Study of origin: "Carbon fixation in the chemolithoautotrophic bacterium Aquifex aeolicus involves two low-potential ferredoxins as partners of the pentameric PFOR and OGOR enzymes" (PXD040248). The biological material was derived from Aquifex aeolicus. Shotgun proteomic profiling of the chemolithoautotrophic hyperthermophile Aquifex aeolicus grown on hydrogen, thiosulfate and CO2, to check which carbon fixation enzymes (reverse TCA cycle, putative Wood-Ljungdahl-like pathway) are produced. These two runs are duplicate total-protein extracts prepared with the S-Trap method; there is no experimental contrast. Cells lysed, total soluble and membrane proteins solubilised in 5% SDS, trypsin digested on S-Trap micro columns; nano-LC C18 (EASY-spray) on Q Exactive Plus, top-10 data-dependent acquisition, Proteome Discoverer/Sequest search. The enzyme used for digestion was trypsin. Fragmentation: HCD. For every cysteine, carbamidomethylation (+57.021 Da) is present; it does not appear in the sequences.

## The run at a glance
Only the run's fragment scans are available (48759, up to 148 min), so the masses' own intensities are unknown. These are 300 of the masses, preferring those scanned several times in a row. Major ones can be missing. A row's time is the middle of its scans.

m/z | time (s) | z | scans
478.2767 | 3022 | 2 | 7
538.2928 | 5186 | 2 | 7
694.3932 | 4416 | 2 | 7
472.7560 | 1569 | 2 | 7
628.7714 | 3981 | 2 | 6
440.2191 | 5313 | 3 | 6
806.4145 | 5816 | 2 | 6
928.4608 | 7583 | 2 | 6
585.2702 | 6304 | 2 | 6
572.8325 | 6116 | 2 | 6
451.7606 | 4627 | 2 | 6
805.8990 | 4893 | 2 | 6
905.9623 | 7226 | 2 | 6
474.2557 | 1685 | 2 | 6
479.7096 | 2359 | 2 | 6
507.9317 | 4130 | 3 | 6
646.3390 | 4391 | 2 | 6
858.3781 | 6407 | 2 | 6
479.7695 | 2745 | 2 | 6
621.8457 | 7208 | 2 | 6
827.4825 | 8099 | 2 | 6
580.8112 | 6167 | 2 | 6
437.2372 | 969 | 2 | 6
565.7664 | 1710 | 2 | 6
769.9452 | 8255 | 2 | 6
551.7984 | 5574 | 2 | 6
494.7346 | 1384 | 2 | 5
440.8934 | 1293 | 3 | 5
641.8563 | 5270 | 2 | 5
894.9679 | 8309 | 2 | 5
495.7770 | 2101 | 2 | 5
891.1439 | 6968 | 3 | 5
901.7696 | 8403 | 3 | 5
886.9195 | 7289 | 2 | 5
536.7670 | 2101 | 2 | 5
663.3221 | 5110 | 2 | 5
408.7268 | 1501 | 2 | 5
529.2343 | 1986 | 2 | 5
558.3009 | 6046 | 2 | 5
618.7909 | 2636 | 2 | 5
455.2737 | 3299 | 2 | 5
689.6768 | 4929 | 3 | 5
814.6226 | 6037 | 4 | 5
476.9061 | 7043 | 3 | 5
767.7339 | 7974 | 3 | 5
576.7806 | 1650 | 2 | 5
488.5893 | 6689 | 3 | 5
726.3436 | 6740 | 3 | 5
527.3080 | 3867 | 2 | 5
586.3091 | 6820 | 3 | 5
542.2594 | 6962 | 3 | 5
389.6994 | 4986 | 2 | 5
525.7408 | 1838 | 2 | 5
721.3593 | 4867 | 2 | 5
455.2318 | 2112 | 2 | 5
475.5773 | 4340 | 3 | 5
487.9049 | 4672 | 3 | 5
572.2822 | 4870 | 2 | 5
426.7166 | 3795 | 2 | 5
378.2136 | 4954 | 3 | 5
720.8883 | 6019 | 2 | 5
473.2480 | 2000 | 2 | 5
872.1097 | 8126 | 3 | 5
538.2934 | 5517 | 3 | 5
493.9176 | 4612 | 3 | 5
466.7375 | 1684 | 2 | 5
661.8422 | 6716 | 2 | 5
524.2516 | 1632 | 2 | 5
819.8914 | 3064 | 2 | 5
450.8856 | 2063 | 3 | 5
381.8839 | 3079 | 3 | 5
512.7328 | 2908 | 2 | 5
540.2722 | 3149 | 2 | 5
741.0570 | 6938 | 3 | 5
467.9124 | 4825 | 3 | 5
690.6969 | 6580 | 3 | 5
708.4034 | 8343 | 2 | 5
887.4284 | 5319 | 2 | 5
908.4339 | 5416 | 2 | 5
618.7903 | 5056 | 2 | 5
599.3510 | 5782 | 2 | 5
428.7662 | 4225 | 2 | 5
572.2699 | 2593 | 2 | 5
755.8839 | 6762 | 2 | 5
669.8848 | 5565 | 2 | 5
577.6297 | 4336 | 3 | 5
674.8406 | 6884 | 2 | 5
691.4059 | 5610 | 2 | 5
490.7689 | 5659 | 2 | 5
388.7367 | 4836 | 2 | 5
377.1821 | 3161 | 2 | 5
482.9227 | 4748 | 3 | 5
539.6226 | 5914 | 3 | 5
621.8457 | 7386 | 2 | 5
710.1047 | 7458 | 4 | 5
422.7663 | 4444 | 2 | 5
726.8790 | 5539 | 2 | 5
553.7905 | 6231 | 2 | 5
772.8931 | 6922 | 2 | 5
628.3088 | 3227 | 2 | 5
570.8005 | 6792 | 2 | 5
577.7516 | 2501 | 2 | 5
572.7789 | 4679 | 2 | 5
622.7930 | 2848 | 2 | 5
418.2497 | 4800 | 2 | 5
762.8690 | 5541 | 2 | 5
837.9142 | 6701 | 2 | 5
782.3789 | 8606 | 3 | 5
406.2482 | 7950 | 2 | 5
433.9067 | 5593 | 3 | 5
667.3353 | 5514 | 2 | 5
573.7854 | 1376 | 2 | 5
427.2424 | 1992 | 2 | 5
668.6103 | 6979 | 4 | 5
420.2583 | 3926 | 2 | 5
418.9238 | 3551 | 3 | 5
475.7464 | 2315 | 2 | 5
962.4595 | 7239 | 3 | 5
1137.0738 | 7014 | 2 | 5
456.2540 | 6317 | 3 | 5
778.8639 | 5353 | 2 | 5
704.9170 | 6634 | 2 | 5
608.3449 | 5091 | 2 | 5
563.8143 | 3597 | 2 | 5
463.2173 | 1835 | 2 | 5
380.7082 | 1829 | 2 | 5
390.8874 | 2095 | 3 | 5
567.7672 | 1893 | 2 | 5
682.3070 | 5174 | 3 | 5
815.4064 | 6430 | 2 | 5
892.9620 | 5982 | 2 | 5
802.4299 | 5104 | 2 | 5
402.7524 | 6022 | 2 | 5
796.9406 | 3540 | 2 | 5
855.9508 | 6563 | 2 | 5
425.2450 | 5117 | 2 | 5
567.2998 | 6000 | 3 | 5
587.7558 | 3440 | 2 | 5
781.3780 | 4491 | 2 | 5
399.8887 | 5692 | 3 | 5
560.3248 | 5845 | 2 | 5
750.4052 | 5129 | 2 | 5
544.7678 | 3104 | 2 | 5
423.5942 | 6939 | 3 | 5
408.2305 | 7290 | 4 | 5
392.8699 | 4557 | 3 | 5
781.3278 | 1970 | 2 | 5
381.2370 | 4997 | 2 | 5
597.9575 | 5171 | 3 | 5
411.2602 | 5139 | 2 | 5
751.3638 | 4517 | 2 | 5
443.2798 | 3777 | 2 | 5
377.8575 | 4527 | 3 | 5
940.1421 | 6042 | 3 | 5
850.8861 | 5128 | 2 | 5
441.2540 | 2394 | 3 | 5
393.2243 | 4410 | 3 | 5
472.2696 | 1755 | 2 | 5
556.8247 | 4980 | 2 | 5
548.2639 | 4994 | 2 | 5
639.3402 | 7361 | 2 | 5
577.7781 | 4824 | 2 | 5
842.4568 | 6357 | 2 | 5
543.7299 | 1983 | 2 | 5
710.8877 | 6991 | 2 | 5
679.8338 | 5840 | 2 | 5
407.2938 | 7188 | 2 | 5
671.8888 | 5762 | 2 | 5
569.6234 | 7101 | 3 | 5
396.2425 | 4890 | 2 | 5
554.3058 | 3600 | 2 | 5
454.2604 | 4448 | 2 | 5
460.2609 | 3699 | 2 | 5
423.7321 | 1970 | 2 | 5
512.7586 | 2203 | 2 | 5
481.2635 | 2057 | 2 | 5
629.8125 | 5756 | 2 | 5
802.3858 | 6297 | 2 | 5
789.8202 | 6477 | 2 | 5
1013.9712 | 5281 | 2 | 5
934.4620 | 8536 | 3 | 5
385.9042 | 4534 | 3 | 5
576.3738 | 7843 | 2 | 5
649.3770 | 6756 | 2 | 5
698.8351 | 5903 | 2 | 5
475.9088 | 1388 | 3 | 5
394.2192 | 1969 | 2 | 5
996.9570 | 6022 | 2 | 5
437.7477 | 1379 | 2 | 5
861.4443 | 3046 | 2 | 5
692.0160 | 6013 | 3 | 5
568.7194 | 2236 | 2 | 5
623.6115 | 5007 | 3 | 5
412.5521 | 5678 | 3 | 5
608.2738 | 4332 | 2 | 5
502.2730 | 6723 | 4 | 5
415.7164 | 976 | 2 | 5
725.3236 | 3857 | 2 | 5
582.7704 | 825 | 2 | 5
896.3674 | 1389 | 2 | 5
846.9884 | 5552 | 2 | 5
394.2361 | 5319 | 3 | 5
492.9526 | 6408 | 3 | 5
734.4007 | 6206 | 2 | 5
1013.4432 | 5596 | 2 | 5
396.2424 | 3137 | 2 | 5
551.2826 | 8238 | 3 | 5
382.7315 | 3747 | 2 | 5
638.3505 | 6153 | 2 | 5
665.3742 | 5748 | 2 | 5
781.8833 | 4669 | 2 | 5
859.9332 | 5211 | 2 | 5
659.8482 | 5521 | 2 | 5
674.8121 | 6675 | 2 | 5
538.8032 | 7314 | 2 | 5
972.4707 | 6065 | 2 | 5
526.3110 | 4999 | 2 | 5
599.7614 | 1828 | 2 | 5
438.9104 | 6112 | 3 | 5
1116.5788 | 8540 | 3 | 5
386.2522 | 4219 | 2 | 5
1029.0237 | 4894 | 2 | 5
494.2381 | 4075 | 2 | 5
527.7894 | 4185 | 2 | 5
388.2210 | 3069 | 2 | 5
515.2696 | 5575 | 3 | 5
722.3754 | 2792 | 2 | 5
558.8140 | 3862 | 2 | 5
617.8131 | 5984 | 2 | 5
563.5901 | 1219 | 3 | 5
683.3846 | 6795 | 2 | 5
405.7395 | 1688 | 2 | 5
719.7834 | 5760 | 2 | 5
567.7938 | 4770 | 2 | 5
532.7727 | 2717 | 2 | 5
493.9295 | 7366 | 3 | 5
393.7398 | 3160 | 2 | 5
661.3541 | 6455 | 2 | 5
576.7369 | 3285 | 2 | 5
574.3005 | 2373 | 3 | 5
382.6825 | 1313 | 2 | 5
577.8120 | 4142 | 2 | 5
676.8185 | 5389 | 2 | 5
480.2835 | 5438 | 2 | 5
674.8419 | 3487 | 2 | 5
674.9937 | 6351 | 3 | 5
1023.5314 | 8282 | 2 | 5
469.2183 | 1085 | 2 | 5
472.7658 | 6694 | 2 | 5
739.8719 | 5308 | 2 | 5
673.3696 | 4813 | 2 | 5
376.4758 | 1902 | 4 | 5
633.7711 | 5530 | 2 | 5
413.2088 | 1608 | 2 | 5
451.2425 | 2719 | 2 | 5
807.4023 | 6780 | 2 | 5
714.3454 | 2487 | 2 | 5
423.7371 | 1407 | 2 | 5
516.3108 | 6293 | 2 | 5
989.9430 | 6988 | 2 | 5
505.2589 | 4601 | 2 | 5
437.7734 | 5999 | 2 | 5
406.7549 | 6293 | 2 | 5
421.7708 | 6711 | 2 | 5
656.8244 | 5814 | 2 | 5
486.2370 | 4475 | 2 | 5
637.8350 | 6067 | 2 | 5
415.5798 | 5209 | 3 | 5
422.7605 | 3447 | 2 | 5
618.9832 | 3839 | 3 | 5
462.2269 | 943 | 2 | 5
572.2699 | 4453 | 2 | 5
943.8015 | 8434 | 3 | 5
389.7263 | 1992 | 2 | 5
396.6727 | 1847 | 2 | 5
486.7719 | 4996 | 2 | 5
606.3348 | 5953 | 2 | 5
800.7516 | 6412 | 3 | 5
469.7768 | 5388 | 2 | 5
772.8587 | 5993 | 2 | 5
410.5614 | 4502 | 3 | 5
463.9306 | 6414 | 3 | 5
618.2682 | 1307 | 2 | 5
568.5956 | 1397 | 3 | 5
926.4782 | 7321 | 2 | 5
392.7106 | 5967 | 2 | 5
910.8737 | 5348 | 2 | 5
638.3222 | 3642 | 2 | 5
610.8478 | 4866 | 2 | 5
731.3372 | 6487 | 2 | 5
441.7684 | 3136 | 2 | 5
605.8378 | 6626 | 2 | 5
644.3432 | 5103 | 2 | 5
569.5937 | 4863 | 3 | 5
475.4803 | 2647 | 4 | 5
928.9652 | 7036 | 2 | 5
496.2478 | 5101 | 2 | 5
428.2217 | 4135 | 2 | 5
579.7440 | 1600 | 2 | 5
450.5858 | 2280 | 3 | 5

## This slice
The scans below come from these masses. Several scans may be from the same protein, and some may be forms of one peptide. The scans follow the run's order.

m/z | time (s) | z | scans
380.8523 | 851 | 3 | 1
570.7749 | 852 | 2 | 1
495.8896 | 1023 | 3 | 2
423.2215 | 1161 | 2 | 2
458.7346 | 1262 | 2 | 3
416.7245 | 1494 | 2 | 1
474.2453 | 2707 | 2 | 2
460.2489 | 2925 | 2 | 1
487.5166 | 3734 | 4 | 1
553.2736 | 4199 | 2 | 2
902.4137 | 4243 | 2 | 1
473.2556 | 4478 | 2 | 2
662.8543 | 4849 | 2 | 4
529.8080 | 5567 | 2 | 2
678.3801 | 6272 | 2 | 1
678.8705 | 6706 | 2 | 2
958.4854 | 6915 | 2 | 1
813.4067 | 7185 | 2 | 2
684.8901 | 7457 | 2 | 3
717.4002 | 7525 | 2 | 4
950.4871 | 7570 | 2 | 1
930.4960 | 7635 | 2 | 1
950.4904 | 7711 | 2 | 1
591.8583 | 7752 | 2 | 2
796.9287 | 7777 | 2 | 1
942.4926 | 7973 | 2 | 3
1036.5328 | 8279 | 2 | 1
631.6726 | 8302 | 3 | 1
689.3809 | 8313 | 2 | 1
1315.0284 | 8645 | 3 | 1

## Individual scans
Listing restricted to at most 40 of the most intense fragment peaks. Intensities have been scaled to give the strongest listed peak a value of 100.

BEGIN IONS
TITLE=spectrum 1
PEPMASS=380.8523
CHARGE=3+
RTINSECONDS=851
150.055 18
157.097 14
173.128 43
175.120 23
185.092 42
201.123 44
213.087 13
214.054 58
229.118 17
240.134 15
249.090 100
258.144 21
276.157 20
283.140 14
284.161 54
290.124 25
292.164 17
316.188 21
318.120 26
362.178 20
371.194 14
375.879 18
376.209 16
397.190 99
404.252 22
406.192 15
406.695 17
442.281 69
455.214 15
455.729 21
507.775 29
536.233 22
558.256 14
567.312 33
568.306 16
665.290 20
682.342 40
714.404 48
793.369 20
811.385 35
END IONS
What it could be:
#1 ETVEDYKEK, very strong, 99%
Source protein: Uncharacterized protein aq_1072 (aq_1072, O67167)
Ions assigned:
m/z 213.087: b2-18
m/z 258.144: y2-18
m/z 276.157: y2
m/z 284.161: y4^2+
m/z 397.190: y6-18^2+
m/z 404.252: y3
m/z 406.192: y6^2+
m/z 455.729: y7^2+
m/z 536.233: EDYK internal
m/z 567.312: y4
m/z 682.342: y5
m/z 793.369: y6-18
m/z 811.385: y6

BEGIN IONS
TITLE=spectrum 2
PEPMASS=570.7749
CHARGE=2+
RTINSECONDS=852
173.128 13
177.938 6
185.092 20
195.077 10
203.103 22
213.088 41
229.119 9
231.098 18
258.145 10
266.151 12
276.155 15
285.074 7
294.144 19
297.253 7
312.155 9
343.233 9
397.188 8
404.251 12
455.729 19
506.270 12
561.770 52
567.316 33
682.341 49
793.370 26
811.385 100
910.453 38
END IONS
Same neutral mass as scan 1, in a different charge state and at about the same time. Recurring here: that scan's y2, y3, y4, y5, y6 and y7^2+.
What it could be:
#1 ETVEDYKEK, very strong, 99%
Source protein: Uncharacterized protein aq_1072 (aq_1072, O67167)
Ions assigned:
m/z 203.103: a2
m/z 213.088: b2-18
m/z 229.119: VE internal
m/z 231.098: b2
m/z 258.145: y2-18
m/z 276.155: y2
m/z 312.155: b3-18
m/z 397.188: y6-18^2+
m/z 404.251: y3
m/z 455.729: y7^2+
m/z 561.770: precursor-18^2+
m/z 567.316: y4
m/z 682.341: y5
m/z 793.370: y6-18
m/z 811.385: y6
m/z 910.453: y7

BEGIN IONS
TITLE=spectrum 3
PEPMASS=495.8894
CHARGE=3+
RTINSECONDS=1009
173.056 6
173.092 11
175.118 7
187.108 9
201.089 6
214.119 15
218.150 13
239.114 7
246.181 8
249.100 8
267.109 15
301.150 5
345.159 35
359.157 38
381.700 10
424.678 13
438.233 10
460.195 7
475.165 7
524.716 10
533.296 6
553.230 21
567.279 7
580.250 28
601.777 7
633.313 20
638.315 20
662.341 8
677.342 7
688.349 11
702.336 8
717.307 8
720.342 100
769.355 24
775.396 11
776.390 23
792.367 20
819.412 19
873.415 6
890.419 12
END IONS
What it could be:
#1 HEQGAGHMAEGYAK, very strong, 99%
Source protein: Acetolactate synthase (ilvB, O66759)
Ions assigned:
m/z 218.150: y2
m/z 239.114: a2
m/z 249.100: b2-18
m/z 267.109: b2
m/z 359.157: b7^2+
m/z 424.678: b8^2+
m/z 438.233: y4
m/z 460.195: b9^2+
m/z 524.716: b10^2+
m/z 553.230: b11^2+
m/z 567.279: y5
m/z 580.250: b6
m/z 638.315: y6
m/z 717.307: b7
m/z 769.355: y7

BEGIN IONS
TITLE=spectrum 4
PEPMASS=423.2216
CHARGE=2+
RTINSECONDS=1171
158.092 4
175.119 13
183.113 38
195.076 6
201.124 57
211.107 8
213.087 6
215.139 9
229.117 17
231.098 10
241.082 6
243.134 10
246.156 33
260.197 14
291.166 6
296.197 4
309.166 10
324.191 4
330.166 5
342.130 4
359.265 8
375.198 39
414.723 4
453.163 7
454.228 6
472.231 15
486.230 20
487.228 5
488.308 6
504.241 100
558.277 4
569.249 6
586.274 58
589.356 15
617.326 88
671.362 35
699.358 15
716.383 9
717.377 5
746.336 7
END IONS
What it could be:
#1 EVIEEAR, very strong, 99%
Source protein: Acetolactate synthase (ilvB, O66759)
Ions assigned:
m/z 158.092: y1-17
m/z 175.119: y1
m/z 201.124: a2
m/z 211.107: b2-18
m/z 215.139: IE-28 internal
m/z 229.117: b2
m/z 243.134: IE internal
m/z 246.156: y2
m/z 309.166: y5^2+
m/z 324.191: b3-18
m/z 375.198: y3
m/z 486.230: y4-18
m/z 504.241: y4
m/z 617.326: y5

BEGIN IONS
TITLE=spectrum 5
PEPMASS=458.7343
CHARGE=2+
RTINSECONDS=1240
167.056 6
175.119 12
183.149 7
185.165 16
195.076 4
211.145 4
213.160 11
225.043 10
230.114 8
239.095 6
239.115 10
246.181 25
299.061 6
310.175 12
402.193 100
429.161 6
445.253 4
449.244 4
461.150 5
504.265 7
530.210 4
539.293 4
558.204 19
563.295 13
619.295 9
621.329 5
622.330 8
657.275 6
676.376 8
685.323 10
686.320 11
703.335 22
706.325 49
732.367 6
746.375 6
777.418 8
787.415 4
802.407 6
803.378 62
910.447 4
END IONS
What it could be:
#1 IPSDEEVK, very strong, 99%
Source protein: Acetolactate synthase (ilvB, O66759)
Ions assigned:
m/z 183.149: a2
m/z 211.145: b2
m/z 246.181: y2
m/z 402.193: y7^2+
m/z 429.161: PSDE internal
m/z 461.150: SDEE internal
m/z 504.265: y4
m/z 558.204: PSDEE internal
m/z 619.295: y5
m/z 657.275: PSDEEV internal
m/z 706.325: y6
m/z 803.378: y7

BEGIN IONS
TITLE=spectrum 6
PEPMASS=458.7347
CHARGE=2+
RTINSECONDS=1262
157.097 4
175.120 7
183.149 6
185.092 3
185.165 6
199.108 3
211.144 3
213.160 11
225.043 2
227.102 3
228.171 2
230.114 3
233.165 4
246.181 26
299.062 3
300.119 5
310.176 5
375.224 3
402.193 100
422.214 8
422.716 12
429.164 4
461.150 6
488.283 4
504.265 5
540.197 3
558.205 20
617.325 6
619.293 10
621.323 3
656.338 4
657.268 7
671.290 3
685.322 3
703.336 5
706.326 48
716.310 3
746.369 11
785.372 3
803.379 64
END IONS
Same precursor as scan 5 and at about the same time. The peaks in common include that scan's b2, y2, y4, y5, y6, y7 and y7^2+.
What it could be:
#1 IPSDEEVK, very strong, 99%
Source protein: Acetolactate synthase (ilvB, O66759)
Ions assigned:
m/z 157.097: PS-28 internal
m/z 183.149: a2
m/z 185.092: PS internal
m/z 211.144: b2
m/z 228.171: y2-18
m/z 246.181: y2
m/z 300.119: PSD internal
m/z 375.224: y3
m/z 402.193: y7^2+
m/z 429.164: PSDE internal
m/z 461.150: SDEE internal
m/z 504.265: y4
m/z 558.205: PSDEE internal
m/z 619.293: y5
m/z 671.290: b6
m/z 706.326: y6
m/z 785.372: y7-18
m/z 803.379: y7

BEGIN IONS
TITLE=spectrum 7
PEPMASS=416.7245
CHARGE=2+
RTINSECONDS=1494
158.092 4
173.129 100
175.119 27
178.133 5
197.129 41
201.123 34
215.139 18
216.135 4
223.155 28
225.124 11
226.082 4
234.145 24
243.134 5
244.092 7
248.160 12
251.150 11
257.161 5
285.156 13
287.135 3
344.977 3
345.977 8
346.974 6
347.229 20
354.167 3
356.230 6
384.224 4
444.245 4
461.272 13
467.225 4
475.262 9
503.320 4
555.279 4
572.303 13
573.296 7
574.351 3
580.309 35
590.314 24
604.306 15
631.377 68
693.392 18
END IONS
What it could be:
#1 ELENLSK, very strong, 99%
Source protein: Uncharacterized protein aq_1072 (aq_1072, O67167)
Ions assigned:
m/z 215.139: a2
m/z 216.135: y2-18
m/z 225.124: b2-18
m/z 234.145: y2
m/z 243.134: b2
m/z 347.229: y3
m/z 354.167: b3-18
m/z 444.245: y4-17
m/z 461.272: y4
m/z 572.303: y5-18
m/z 590.314: y5

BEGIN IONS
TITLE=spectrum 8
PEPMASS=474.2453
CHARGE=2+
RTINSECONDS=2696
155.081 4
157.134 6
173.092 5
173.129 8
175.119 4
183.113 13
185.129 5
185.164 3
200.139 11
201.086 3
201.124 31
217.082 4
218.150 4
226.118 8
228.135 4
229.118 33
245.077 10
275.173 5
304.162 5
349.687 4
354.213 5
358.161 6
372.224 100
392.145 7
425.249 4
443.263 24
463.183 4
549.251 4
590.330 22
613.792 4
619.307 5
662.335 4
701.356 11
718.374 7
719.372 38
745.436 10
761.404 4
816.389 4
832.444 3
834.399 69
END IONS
What it could be:
#1 IDEFAPGAK, very strong, 99%
Source protein: Acetolactate synthase (ilvB, O66759)
Ions assigned:
m/z 155.081: PG internal
m/z 200.139: y2-18
m/z 201.124: a2
m/z 217.082: DE-28 internal
m/z 218.150: y2
m/z 226.118: APG internal
m/z 229.118: b2
m/z 245.077: DE internal
m/z 275.173: y3
m/z 354.213: y4-18
m/z 358.161: b3
m/z 372.224: y4
m/z 392.145: DEF internal
m/z 443.263: y5
m/z 463.183: DEFA internal
m/z 590.330: y6
m/z 701.356: y7-18
m/z 719.372: y7
m/z 816.389: y8-18
m/z 834.399: y8

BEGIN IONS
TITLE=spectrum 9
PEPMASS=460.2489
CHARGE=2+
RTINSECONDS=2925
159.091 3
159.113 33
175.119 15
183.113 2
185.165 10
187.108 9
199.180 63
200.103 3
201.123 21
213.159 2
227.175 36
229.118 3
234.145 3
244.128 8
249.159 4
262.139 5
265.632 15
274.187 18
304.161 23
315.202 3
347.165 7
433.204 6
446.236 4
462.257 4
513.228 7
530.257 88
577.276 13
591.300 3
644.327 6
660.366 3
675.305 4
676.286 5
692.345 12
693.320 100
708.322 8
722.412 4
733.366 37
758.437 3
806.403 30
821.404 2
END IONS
What it could be:
#1 ILYPEER, very strong, 99%
Source protein: Acetolactate synthase (ilvB, O66759)
Ions assigned:
m/z 175.119: y1
m/z 199.180: a2
m/z 227.175: b2
m/z 265.632: y4^2+
m/z 304.161: y2
m/z 347.165: y5^2+
m/z 433.204: y3
m/z 513.228: y4-17
m/z 530.257: y4
m/z 675.305: y5-18
m/z 693.320: y5
m/z 806.403: y6

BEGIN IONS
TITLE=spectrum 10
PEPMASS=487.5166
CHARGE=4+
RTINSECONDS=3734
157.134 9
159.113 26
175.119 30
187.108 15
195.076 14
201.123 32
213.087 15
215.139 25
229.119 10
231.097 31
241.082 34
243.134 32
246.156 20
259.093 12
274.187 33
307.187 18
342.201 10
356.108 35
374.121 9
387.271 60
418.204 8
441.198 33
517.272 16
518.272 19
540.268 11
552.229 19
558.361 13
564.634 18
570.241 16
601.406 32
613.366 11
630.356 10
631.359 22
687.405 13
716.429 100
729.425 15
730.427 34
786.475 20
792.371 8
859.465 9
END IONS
What it could be:
#1 AALPGYKPHVEGNPQQIK, weak, 60%
Source protein: Acetolactate synthase (ilvB, O66759), if the peptide is right
Ions assigned:
m/z 307.187: y5^2+
m/z 342.201: b7-18^2+
m/z 564.634: y15^3+
m/z 613.366: y5

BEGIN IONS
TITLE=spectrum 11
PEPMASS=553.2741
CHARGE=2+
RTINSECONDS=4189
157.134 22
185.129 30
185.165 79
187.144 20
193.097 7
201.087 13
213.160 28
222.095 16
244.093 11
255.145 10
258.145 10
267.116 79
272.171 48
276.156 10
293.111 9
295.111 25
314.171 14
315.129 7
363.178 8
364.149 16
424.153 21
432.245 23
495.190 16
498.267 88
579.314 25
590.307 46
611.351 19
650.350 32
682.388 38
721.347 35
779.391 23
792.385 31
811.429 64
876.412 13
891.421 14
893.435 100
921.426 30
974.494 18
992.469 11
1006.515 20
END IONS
What it could be:
#1 LAEAMGAVGMR, strong, 90%
Source protein: Acetolactate synthase (ilvB, O66759)
Ions assigned:
m/z 157.134: a2
m/z 185.129: b2
m/z 314.171: b3
m/z 363.178: y3
m/z 590.307: y6
m/z 721.347: y7
m/z 792.385: y8
m/z 921.426: y9
m/z 992.469: y10
Probable second peptide in the scan: MYEAIPEPR, 2+, precursor 553.27. Ions: y2 272.171, b2 295.111, b3 424.153, b4 495.190, y4 498.267, y5 611.351, y6 682.388, y7 811.429, y8 974.494

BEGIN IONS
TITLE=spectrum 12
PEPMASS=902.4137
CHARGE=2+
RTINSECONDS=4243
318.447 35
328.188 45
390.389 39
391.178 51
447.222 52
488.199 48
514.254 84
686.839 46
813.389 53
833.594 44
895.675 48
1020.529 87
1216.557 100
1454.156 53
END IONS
What it could be:
#1 VSDEGVEFQDHLQGDK picked at isotope +1, moderate, 70%
Source protein: Queuine tRNA-ribosyltransferase (tgt, O67331), if the peptide is right
Ions assigned:
m/z 447.222: y4
m/z 488.199: b5
m/z 686.839: y12^2+
m/z 1216.557: y10

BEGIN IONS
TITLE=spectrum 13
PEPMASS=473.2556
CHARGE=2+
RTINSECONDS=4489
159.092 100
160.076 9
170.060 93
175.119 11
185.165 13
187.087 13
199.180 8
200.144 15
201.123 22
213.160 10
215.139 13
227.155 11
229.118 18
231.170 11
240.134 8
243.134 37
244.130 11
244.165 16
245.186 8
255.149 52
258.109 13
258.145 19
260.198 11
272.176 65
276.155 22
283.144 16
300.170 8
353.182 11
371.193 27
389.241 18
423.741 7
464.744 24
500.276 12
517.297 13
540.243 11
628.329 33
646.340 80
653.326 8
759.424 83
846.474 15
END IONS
What it could be:
#1 WLEQIEK, very strong, 99%
Source protein: Acetolactate synthase (ilvB, O66759)
Ions assigned:
m/z 159.092: imm(W)
m/z 215.139: LE-28 internal
m/z 243.134: LE internal
m/z 258.109: EQ internal
m/z 258.145: y2-18
m/z 272.176: a2
m/z 276.155: y2
m/z 300.170: b2
m/z 353.182: LEQ-18 internal
m/z 371.193: LEQ internal
m/z 389.241: y3
m/z 464.744: precursor-17^2+
m/z 500.276: y4-17
m/z 517.297: y4
m/z 540.243: b4-17
m/z 628.329: y5-18
m/z 646.340: y5
m/z 653.326: b5-17
m/z 759.424: y6

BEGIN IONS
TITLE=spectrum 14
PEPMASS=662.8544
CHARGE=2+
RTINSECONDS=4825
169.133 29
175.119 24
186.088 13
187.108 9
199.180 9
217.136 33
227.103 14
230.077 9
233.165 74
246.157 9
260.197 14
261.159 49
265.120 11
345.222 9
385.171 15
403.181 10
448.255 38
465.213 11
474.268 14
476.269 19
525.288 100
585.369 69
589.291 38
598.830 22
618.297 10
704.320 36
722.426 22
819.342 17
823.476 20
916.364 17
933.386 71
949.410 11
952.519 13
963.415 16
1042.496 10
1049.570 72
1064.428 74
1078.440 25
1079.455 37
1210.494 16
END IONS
What it could be:
#1 GAFPETHPLSLR, very strong, 99%
Source protein: Acetolactate synthase (ilvB, O66759)
Ions assigned:
m/z 175.119: y1
m/z 525.288: y9^2+
m/z 585.369: y5
m/z 722.426: y6
m/z 823.476: y7
m/z 952.519: y8
m/z 1049.570: y9

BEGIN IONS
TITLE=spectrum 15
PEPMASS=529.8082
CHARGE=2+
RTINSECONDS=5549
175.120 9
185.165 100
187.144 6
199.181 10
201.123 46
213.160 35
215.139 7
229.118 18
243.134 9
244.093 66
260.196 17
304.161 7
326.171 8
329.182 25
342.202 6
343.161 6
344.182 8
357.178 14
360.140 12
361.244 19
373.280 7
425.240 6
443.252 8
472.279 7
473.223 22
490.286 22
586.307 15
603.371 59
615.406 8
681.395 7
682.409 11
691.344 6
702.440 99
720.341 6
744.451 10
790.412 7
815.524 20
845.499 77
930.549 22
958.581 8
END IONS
What it could be:
#1 GADIVIETLK, very strong, 99%
Source protein: Acetolactate synthase (ilvB, O66759)
Ions assigned:
m/z 185.165: IV-28 internal
m/z 187.144: TL-28 internal
m/z 201.123: DI-28 internal
m/z 213.160: IV internal
m/z 215.139: TL internal
m/z 229.118: DI internal
m/z 243.134: IE internal
m/z 244.093: b3
m/z 260.196: y2
m/z 326.171: IET-18 internal
m/z 329.182: a4
m/z 342.202: VIE internal
m/z 344.182: IET internal
m/z 357.178: b4
m/z 361.244: y3
m/z 443.252: VIET internal
m/z 472.279: y4-18
m/z 490.286: y4
m/z 603.371: y5
m/z 702.440: y6
m/z 815.524: y7
m/z 930.549: y8

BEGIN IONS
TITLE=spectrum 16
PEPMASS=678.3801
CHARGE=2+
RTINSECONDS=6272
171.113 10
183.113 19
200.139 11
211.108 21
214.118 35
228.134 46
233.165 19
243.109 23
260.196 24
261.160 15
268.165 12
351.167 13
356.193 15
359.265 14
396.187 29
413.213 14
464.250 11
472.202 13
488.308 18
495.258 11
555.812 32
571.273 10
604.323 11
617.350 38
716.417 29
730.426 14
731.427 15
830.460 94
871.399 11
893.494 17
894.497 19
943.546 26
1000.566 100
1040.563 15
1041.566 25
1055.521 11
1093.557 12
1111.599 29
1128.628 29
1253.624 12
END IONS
What it could be:
#1 LNQGINVEEVLK, very strong, 99%
Source protein: Uncharacterized protein aq_1072 (aq_1072, O67167)
Ions assigned:
m/z 171.113: GI internal
m/z 200.139: a2
m/z 211.108: b2-17
m/z 214.118: NV internal
m/z 228.134: b2
m/z 243.109: NQ internal
m/z 260.196: y2
m/z 356.193: b3
m/z 359.265: y3
m/z 396.187: b4-17
m/z 413.213: b4
m/z 472.202: NVEE internal
m/z 488.308: y4
m/z 555.812: y10-18^2+
m/z 617.350: y5
m/z 716.417: y6
m/z 830.460: y7
m/z 943.546: y8
m/z 1000.566: y9
m/z 1111.599: y10-17
m/z 1128.628: y10

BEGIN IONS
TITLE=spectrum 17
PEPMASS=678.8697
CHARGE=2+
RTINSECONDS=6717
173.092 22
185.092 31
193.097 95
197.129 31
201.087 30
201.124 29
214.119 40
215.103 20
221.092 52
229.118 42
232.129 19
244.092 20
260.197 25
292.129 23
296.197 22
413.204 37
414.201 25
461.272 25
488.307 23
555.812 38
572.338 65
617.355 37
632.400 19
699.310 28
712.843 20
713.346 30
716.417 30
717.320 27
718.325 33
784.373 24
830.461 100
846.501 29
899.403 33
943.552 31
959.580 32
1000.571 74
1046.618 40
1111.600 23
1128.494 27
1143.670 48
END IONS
Against scan 16, the neutral mass is about 0.98 Da heavier. Shared peaks include scan 16's y2, y4, y5, y6, y7, y8 and y9. Shifted by that mass: scan 16's b2 to 229.118, b4 to 414.201.
What it could be:
#1 LN(+0.98)QGINVEEVLK, very strong, 98%
Source protein: Uncharacterized protein aq_1072 (aq_1072, O67167)
Ions assigned:
m/z 201.124: a2
m/z 229.118: b2
m/z 260.197: y2
m/z 414.201: b4
m/z 488.307: y4
m/z 555.812: y10-18^2+
m/z 617.355: y5
m/z 716.417: y6
m/z 830.461: y7
m/z 943.552: y8
m/z 1000.571: y9
m/z 1111.600: y10-17

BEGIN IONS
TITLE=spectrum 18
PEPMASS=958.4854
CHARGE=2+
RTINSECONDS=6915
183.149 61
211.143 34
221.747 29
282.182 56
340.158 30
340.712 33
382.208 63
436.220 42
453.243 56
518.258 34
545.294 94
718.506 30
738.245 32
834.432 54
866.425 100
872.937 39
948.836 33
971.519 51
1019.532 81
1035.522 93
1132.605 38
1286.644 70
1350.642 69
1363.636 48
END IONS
What it could be:
#1 LAPIGNPAM(+15.99)PM(+15.99)VFPDSVK, strong, 90%
Source protein: Peroxiredoxin family protein (aq_389, O66710)
Ions assigned:
m/z 282.182: b3
m/z 382.208: PIGN internal
m/z 518.258: y9^2+
m/z 545.294: y5
m/z 834.432: y16-64^2+
m/z 866.425: y16^2+
m/z 971.519: y9-64
m/z 1035.522: y9
m/z 1286.644: y12-64
m/z 1350.642: y12

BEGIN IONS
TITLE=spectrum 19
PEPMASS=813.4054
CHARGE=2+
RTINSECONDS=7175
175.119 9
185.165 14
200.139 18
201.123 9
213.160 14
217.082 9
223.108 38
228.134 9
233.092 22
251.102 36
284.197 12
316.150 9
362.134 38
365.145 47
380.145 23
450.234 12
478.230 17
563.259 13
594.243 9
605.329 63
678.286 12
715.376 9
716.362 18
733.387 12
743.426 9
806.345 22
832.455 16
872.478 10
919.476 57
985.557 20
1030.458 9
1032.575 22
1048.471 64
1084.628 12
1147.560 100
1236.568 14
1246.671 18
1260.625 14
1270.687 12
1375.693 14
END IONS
What it could be:
#1 YSEVDLSVQPDFVK, very strong, 99%
Source protein: Acetolactate synthase (ilvB, O66759)
Ions assigned:
m/z 200.139: VQ-28 internal
m/z 201.123: LS internal
m/z 217.082: SE internal
m/z 223.108: a2
m/z 228.134: VQ internal
m/z 233.092: b2-18
m/z 251.102: b2
m/z 316.150: SEV internal
m/z 362.134: b3-18
m/z 380.145: b3
m/z 594.243: b5
m/z 605.329: y5
m/z 715.376: y6-18
m/z 716.362: y6-17
m/z 733.387: y6
m/z 832.455: y7
m/z 919.476: y8
m/z 1032.575: y9
m/z 1246.671: y11
m/z 1375.693: y12

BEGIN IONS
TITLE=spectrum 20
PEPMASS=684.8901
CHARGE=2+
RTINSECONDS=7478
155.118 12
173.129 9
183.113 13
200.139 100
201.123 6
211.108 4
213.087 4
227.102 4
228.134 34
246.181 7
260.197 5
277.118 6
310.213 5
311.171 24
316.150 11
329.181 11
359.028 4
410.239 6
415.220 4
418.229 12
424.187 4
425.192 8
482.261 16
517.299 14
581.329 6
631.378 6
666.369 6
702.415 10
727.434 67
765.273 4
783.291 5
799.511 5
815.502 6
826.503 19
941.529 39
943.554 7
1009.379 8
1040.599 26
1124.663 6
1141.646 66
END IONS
What it could be:
#1 NITVDVPIVGDVK, very strong, 99%
Source protein: Acetolactate synthase (ilvB, O66759)
Ions assigned:
m/z 173.129: TV-28 internal
m/z 183.113: TV-18 internal
m/z 200.139: a2
m/z 201.123: TV internal
m/z 211.108: b2-17
m/z 228.134: b2
m/z 246.181: y2
m/z 310.213: VPI internal
m/z 311.171: b3-18
m/z 316.150: TVD internal
m/z 329.181: b3
m/z 410.239: b4-18
m/z 415.220: TVDV internal
m/z 418.229: y4
m/z 482.261: PIVGD internal
m/z 517.299: y5
m/z 581.329: PIVGDV internal
m/z 727.434: y7
m/z 826.503: y8
m/z 941.529: y9
m/z 1040.599: y10
m/z 1141.646: y11

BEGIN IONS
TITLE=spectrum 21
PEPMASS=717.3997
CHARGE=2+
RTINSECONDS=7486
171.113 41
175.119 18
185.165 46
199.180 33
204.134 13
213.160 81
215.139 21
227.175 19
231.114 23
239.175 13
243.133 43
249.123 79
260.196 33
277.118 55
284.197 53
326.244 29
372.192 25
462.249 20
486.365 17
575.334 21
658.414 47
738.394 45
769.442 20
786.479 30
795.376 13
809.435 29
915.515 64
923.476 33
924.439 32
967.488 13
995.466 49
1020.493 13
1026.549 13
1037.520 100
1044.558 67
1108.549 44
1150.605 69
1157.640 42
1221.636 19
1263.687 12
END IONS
What it could be:
#1 VAIINNAYLGMVR, very strong, 99%
Source protein: Acetolactate synthase (ilvB, O66759)
Ions assigned:
m/z 171.113: b2
m/z 175.119: y1
m/z 284.197: b3
m/z 462.249: y4
m/z 575.334: y5
m/z 738.394: y6
m/z 809.435: y7
m/z 923.476: y8
m/z 1020.493: y9-17
m/z 1037.520: y9
m/z 1150.605: y10
m/z 1263.687: y11
Probable second peptide in the scan: EFLEEQGDLILK, 2+, precursor 717.38. Ions: y2 260.196, b2 277.118, y4 486.365, y6 658.414, y8 915.515, y9 1044.558, y10 1157.640

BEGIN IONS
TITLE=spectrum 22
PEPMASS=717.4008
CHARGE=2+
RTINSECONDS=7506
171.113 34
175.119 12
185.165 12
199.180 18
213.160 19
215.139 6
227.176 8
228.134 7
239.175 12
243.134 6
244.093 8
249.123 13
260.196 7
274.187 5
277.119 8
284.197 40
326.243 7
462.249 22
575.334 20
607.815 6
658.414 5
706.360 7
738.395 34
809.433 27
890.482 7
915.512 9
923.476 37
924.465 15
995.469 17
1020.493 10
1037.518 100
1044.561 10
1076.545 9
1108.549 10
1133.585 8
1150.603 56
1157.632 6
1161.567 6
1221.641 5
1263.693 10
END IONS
The same precursor as scan 21 and at about the same time. Recurring here: that scan's y4, y5, y6, y7, y8, y9, y10 and y11.
What it could be:
#1 VAIINNAYLGMVR, very strong, 99%
Source protein: Acetolactate synthase (ilvB, O66759)
Ions assigned:
m/z 171.113: b2
m/z 175.119: y1
m/z 199.180: II-28 internal
m/z 227.176: II internal
m/z 228.134: IN internal
m/z 274.187: y2
m/z 284.197: b3
m/z 462.249: y4
m/z 575.334: y5
m/z 738.395: y6
m/z 809.433: y7
m/z 923.476: y8
m/z 1020.493: y9-17
m/z 1037.518: y9
m/z 1133.585: y10-17
m/z 1150.603: y10
m/z 1263.693: y11
Probable second peptide in the scan: EFLEEQGDLILK, 2+, precursor 717.38. Ions: y2 260.196, b2 277.119, y6 658.414, y8 915.512, y9 1044.561, y10 1157.632

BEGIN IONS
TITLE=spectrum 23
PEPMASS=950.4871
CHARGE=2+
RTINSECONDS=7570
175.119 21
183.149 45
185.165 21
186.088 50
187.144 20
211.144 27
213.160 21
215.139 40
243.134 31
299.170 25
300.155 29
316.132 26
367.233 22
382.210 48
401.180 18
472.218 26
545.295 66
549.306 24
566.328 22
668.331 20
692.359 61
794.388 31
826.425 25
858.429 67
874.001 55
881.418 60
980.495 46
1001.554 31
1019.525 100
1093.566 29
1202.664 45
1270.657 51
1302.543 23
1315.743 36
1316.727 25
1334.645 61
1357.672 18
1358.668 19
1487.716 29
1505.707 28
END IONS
Compared with scan 18, the neutral mass is about 16.00 Da lighter. Shared peaks include that scan's y5. Shifted by that mass, divided by the ion's charge: that scan's y9 to 1019.525, y12 to 1334.645, y16^2+ to 858.429.
What it could be:
#1 LAPIGNPAM(+15.99)PMVFPDSVK, strong, 90%
Source protein: Peroxiredoxin family protein (aq_389, O66710)
Ions assigned:
m/z 316.132: PAM(+15.99) internal
m/z 382.210: PIGN internal
m/z 545.295: y5
m/z 549.306: b6-17
m/z 566.328: b6
m/z 692.359: y6
m/z 826.425: y16-64^2+
m/z 858.429: y16^2+
m/z 1019.525: y9
m/z 1334.645: y12
m/z 1505.707: y14
Probable second peptide in the scan: ELGIETYLVSGSESSTVK, 2+, precursor 949.98. Ions: b2 243.134, b3 300.155, y8 794.388, y9 881.418, y11 1093.566, y13 1357.672

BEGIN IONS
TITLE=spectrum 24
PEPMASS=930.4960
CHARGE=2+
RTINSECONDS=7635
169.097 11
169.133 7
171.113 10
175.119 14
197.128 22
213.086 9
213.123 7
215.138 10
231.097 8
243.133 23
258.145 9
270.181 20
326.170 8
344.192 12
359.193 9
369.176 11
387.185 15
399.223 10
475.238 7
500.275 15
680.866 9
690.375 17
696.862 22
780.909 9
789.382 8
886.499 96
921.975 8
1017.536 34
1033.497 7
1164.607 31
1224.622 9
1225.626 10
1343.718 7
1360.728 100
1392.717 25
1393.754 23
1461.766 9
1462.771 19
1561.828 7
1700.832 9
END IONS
What it could be:
#1 GVIETPVFMPVGTQGTVK, strong, 90%
Source protein: Queuine tRNA-ribosyltransferase (tgt, O67331)
Ions assigned:
m/z 169.133: PV-28 internal
m/z 197.128: PV internal
m/z 213.086: ET-18 internal
m/z 215.138: IE-28 internal
m/z 231.097: ET internal
m/z 243.133: IE internal
m/z 258.145: VGT internal
m/z 270.181: b3
m/z 399.223: b4
m/z 475.238: PVFM internal
m/z 500.275: b5
m/z 680.866: y13^2+
m/z 690.375: y7
m/z 886.499: y9
m/z 1017.536: y10
m/z 1164.607: y11
m/z 1360.728: y13
m/z 1461.766: y14

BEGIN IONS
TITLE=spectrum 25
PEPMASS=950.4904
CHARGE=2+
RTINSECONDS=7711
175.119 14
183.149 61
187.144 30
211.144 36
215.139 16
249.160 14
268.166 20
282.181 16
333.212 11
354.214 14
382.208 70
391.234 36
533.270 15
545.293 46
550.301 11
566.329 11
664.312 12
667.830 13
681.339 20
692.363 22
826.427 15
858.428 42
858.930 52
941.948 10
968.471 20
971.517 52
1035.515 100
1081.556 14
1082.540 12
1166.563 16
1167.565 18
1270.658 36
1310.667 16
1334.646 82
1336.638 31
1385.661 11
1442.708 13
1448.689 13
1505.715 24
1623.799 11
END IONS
The same precursor as scan 23, but 2 min later. A modification may sit on another residue here, which would move the fragments between the two sites. Recurring here: that scan's b6, y5, y6, y12, y14 and y16^2+.
What it could be:
#1 LAPIGNPAMPM(+15.99)VFPDSVK, very strong, 99%
Source protein: Peroxiredoxin family protein (aq_389, O66710)
Ions assigned:
m/z 268.166: PIG internal
m/z 282.181: b3
m/z 333.212: y3
m/z 382.208: PIGN internal
m/z 545.293: y5
m/z 550.301: PIGNPA internal
m/z 566.329: b6
m/z 667.830: y12^2+
m/z 692.363: y6
m/z 826.427: y16-64^2+
m/z 858.428: y16^2+
m/z 858.930: y16^2+ isotope
m/z 971.517: y9-64
m/z 1035.515: y9
m/z 1166.563: y10
m/z 1167.565: y10 isotope
m/z 1270.658: y12-64
m/z 1334.646: y12
m/z 1448.689: y13
m/z 1505.715: y14

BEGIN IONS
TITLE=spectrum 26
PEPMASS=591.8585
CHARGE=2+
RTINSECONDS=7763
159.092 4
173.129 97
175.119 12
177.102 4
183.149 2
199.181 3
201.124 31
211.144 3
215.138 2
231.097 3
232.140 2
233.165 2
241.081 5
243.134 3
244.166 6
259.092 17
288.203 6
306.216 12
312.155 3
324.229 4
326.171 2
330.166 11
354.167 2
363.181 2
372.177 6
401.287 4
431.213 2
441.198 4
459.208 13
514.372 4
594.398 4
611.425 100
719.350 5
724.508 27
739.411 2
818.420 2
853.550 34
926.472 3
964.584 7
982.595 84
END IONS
What it could be:
#1 SIEELPLILR, very strong, 99%
Source protein: Acetolactate synthase (ilvB, O66759)
Ions assigned:
m/z 173.129: a2
m/z 175.119: y1
m/z 183.149: LP-28 internal
m/z 201.124: b2
m/z 211.144: LP internal
m/z 215.138: IE-28 internal
m/z 231.097: EE-28 internal
m/z 241.081: EE-18 internal
m/z 243.134: IE internal
m/z 259.092: EE internal
m/z 288.203: y2
m/z 306.216: y5^2+
m/z 312.155: b3-18
m/z 324.229: LPL internal
m/z 330.166: b3
m/z 354.167: IEE-18 internal
m/z 372.177: IEE internal
m/z 401.287: y3
m/z 431.213: a4
m/z 441.198: b4-18
m/z 459.208: b4
m/z 514.372: y4
m/z 594.398: y5-17
m/z 611.425: y5
m/z 724.508: y6
m/z 853.550: y7
m/z 964.584: y8-18
m/z 982.595: y8

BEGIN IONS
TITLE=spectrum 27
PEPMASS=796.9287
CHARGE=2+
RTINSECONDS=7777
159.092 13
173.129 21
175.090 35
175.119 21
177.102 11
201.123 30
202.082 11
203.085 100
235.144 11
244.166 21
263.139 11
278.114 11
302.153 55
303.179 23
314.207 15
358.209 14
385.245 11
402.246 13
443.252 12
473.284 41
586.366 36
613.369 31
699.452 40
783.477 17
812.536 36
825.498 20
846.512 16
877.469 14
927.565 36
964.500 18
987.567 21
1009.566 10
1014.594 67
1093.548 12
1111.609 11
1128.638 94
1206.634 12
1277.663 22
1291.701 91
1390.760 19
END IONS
What it could be:
#1 MAVYNSDLLIAVGAR, very strong, 99%
Source protein: Acetolactate synthase (ilvB, O66759)
Ions assigned:
m/z 175.090: a2
m/z 175.119: y1
m/z 202.082: NS internal
m/z 203.085: b2
m/z 235.144: VY-28 internal
m/z 263.139: VY internal
m/z 278.114: YN internal
m/z 302.153: b3
m/z 303.179: y3
m/z 402.246: y4
m/z 473.284: y5
m/z 586.366: y6
m/z 699.452: y7
m/z 812.536: y8
m/z 927.565: y9
m/z 1014.594: y10
m/z 1111.609: y11-17
m/z 1128.638: y11
m/z 1291.701: y12
m/z 1390.760: y13

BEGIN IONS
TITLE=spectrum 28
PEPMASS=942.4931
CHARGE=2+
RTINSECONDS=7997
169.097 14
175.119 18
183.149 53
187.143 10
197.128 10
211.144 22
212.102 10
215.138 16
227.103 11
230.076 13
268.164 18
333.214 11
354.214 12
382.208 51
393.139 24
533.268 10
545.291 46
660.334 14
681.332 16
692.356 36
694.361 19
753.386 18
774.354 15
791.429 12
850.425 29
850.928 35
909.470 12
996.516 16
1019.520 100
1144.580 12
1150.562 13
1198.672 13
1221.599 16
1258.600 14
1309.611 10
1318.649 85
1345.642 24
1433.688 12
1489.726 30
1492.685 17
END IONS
Against scan 23, the neutral mass is about 15.99 Da lighter. The peaks in common include that scan's y5, y6 and y9. Moved by the same mass, divided by the ion's charge: scan 23's y12 to 1318.649, y14 to 1489.726, y16^2+ to 850.425.
What it could be:
#1 LAPIGNPAMPMVFPDSVK, very strong, 99%
Source protein: Peroxiredoxin family protein (aq_389, O66710)
Ions assigned:
m/z 169.097: AP internal
m/z 183.149: PI-28 internal
m/z 211.144: PI internal
m/z 212.102: NP internal
m/z 268.164: PIG internal
m/z 333.214: y3
m/z 382.208: PIGN internal
m/z 545.291: y5
m/z 692.356: y6
m/z 791.429: y7
m/z 850.425: y16^2+
m/z 850.928: y16^2+ isotope
m/z 1019.520: y9
m/z 1150.562: y10
m/z 1221.599: y11
m/z 1318.649: y12
m/z 1489.726: y14

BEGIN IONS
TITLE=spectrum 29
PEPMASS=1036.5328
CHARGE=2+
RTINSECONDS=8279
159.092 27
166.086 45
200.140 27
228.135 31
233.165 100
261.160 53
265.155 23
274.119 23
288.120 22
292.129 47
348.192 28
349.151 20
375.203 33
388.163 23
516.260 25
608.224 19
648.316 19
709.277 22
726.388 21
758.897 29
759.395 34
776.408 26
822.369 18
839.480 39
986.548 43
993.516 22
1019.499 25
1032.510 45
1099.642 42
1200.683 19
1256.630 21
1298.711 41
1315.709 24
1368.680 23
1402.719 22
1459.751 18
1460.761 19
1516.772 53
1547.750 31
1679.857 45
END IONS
What it could be:
#1 FISWNKPILTDSGGYQVF, very strong, 99%
Source protein: Queuine tRNA-ribosyltransferase (tgt, O67331)
Ions assigned:
m/z 159.092: imm(W)
m/z 166.086: y1
m/z 200.140: QV-28 internal
m/z 228.135: QV internal
m/z 233.165: a2
m/z 261.160: b2
m/z 265.155: y2
m/z 274.119: SW internal
m/z 292.129: YQ internal
m/z 348.192: b3
m/z 349.151: GYQ internal
m/z 375.203: y3-18
m/z 388.163: SWN internal
m/z 516.260: b4-18
m/z 648.316: b5
m/z 758.897: b14^2+
m/z 759.395: b6-17
m/z 776.408: b6
m/z 986.548: b8
m/z 1099.642: b9
m/z 1200.683: b10
m/z 1315.709: b11
m/z 1402.719: b12
m/z 1459.751: b13
m/z 1460.761: b13 isotope
m/z 1516.772: b14
m/z 1679.857: b15

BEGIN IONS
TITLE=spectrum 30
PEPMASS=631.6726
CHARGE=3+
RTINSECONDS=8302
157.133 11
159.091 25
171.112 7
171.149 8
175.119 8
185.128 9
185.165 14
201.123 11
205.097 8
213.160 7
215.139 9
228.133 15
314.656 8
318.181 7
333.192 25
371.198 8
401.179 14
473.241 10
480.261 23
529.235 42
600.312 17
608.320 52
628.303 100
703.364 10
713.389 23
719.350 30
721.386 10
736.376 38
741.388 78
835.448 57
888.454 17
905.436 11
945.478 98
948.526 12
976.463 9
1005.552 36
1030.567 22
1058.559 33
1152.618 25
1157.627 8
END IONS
What it could be:
#1 REDQVLFGIVQGAFWK, very strong, 99%
Source protein: Queuine tRNA-ribosyltransferase (tgt, O67331)
Ions assigned:
m/z 159.091: imm(W)
m/z 171.112: GI internal
m/z 185.165: VL-28 internal
m/z 205.097: FG internal
m/z 213.160: VL internal
m/z 228.133: QV internal
m/z 314.656: b5^2+
m/z 318.181: LFG internal
m/z 333.192: y2
m/z 371.198: b6^2+
m/z 401.179: b3
m/z 473.241: b8^2+
m/z 480.261: y3
m/z 529.235: b4
m/z 600.312: a5
m/z 608.320: y5
m/z 628.303: b5
m/z 713.389: a6
m/z 719.350: y6-17
m/z 736.376: y6
m/z 741.388: b6
m/z 835.448: y7
m/z 888.454: b7
m/z 945.478: b8
m/z 948.526: y8
m/z 1005.552: y9
m/z 1030.567: a9
m/z 1058.559: b9
m/z 1152.618: y10
m/z 1157.627: b10

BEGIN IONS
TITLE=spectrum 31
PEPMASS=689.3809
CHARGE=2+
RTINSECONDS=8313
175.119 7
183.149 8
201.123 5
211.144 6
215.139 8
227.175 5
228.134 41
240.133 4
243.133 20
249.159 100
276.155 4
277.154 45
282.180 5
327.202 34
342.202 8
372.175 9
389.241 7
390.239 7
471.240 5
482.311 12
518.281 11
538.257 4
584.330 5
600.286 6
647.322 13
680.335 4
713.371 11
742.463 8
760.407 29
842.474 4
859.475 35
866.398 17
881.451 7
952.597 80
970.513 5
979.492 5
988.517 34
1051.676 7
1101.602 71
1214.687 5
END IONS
What it could be:
#1 YILEVLEEIEK, very strong, 99%
Source protein: Uncharacterized protein aq_1072 (aq_1072, O67167)
Ions assigned:
m/z 215.139: LE-28 internal
m/z 227.175: IL internal
m/z 243.133: LE internal
m/z 249.159: a2
m/z 276.155: y2
m/z 277.154: b2
m/z 342.202: LEV internal
m/z 372.175: LEE internal
m/z 389.241: y3
m/z 390.239: b3
m/z 518.281: y4
m/z 647.322: y5
m/z 760.407: y6
m/z 859.475: y7
m/z 970.513: y8-18
m/z 988.517: y8
m/z 1101.602: y9
m/z 1214.687: y10

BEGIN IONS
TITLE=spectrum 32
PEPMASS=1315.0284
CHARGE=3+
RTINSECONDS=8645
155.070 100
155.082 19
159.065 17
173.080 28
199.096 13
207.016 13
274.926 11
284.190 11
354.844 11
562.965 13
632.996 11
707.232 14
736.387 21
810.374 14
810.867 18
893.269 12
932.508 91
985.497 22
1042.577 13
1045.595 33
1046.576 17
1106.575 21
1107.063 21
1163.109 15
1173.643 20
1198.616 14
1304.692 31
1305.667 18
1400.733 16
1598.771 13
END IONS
What it could be:
#1 RPVLYVGGGAVNSEAQEELIELAELMQIPVTTTTQGK picked at isotope +1, strong, 90%
Source protein: Acetolactate synthase (ilvB, O66759)
Ions assigned:
m/z 736.387: y7
m/z 932.508: y9
m/z 985.497: b19^2+
m/z 1045.595: y10
m/z 1106.575: b21^2+
m/z 1163.109: b22^2+
m/z 1173.643: y11
m/z 1198.616: b23^2+
m/z 1304.692: y12
m/z 1400.733: y13-17

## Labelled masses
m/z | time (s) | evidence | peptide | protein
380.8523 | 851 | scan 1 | ETVEDYKEK | aq_1072
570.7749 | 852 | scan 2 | ETVEDYKEK | aq_1072
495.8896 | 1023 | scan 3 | HEQGAGHMAEGYAK | ilvB
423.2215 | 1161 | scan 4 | EVIEEAR | ilvB
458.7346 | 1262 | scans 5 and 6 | IPSDEEVK | ilvB
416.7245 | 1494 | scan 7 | ELENLSK | aq_1072
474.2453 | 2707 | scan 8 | IDEFAPGAK | ilvB
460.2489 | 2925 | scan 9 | ILYPEER | ilvB
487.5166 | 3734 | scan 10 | AALPGYKPHVEGNPQQIK (uncertain) | ilvB, if the peptide is right
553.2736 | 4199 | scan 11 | LAEAMGAVGMR | ilvB
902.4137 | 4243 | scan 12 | VSDEGVEFQDHLQGDK picked at isotope +1 (uncertain) | tgt, if the peptide is right
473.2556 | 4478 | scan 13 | WLEQIEK | ilvB
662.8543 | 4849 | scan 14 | GAFPETHPLSLR | ilvB
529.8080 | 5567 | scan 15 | GADIVIETLK | ilvB
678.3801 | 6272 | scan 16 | LNQGINVEEVLK | aq_1072
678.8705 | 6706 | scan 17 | LN(+0.98)QGINVEEVLK | aq_1072
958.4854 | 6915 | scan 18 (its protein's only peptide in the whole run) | LAPIGNPAM(+15.99)PM(+15.99)VFPDSVK | Peroxiredoxin family protein (O66710) (rests on one peptide)
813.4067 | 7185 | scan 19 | YSEVDLSVQPDFVK | ilvB
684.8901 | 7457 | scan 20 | NITVDVPIVGDVK | ilvB
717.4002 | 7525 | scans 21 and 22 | VAIINNAYLGMVR | ilvB
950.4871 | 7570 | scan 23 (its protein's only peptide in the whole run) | LAPIGNPAM(+15.99)PMVFPDSVK | Peroxiredoxin family protein (O66710) (rests on one peptide)
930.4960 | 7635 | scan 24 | GVIETPVFMPVGTQGTVK | tgt
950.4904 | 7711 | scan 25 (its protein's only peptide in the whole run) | LAPIGNPAMPM(+15.99)VFPDSVK | Peroxiredoxin family protein (O66710) (rests on one peptide)
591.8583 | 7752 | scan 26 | SIEELPLILR | ilvB
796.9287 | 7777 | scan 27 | MAVYNSDLLIAVGAR | ilvB
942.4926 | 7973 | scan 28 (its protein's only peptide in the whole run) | LAPIGNPAMPMVFPDSVK | Peroxiredoxin family protein (O66710) (rests on one peptide)
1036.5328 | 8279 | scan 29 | FISWNKPILTDSGGYQVF | tgt
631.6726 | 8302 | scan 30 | REDQVLFGIVQGAFWK | tgt
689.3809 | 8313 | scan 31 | YILEVLEEIEK | aq_1072
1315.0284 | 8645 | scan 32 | RPVLYVGGGAVNSEAQEELIELAELMQIPVTTTTQGK picked at isotope +1 | ilvB

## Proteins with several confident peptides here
- Scans 1, 2, 7, 16, 17 and 31: 4 peptides of Uncharacterized protein aq_1072 (aq_1072, O67167). These scans cover residues 32-52, 56-66 and 109-115 of its 144 residues.
- Scans 3, 4, 5, 6, 8, 9, 11, 13, 14, 15, 19, 20, 21, 22, 26, 27 and 32: 15 peptides of Acetolactate synthase (ilvB, O66759). These scans cover residues 6-15, 50-63, 134-143, 174-181, 210-258, 270-284, 293-301, 315-327, 344-350, 353-359, 473-485, 496-520 and 529-535 of its 585 residues. Scan 10 may belong here too.
- Scans 24, 29 and 30: 3 peptides of Queuine tRNA-ribosyltransferase (tgt, O67331). These scans cover residues 23-40, 80-97 and 184-199 of its 378 residues. Scan 12 may belong here too.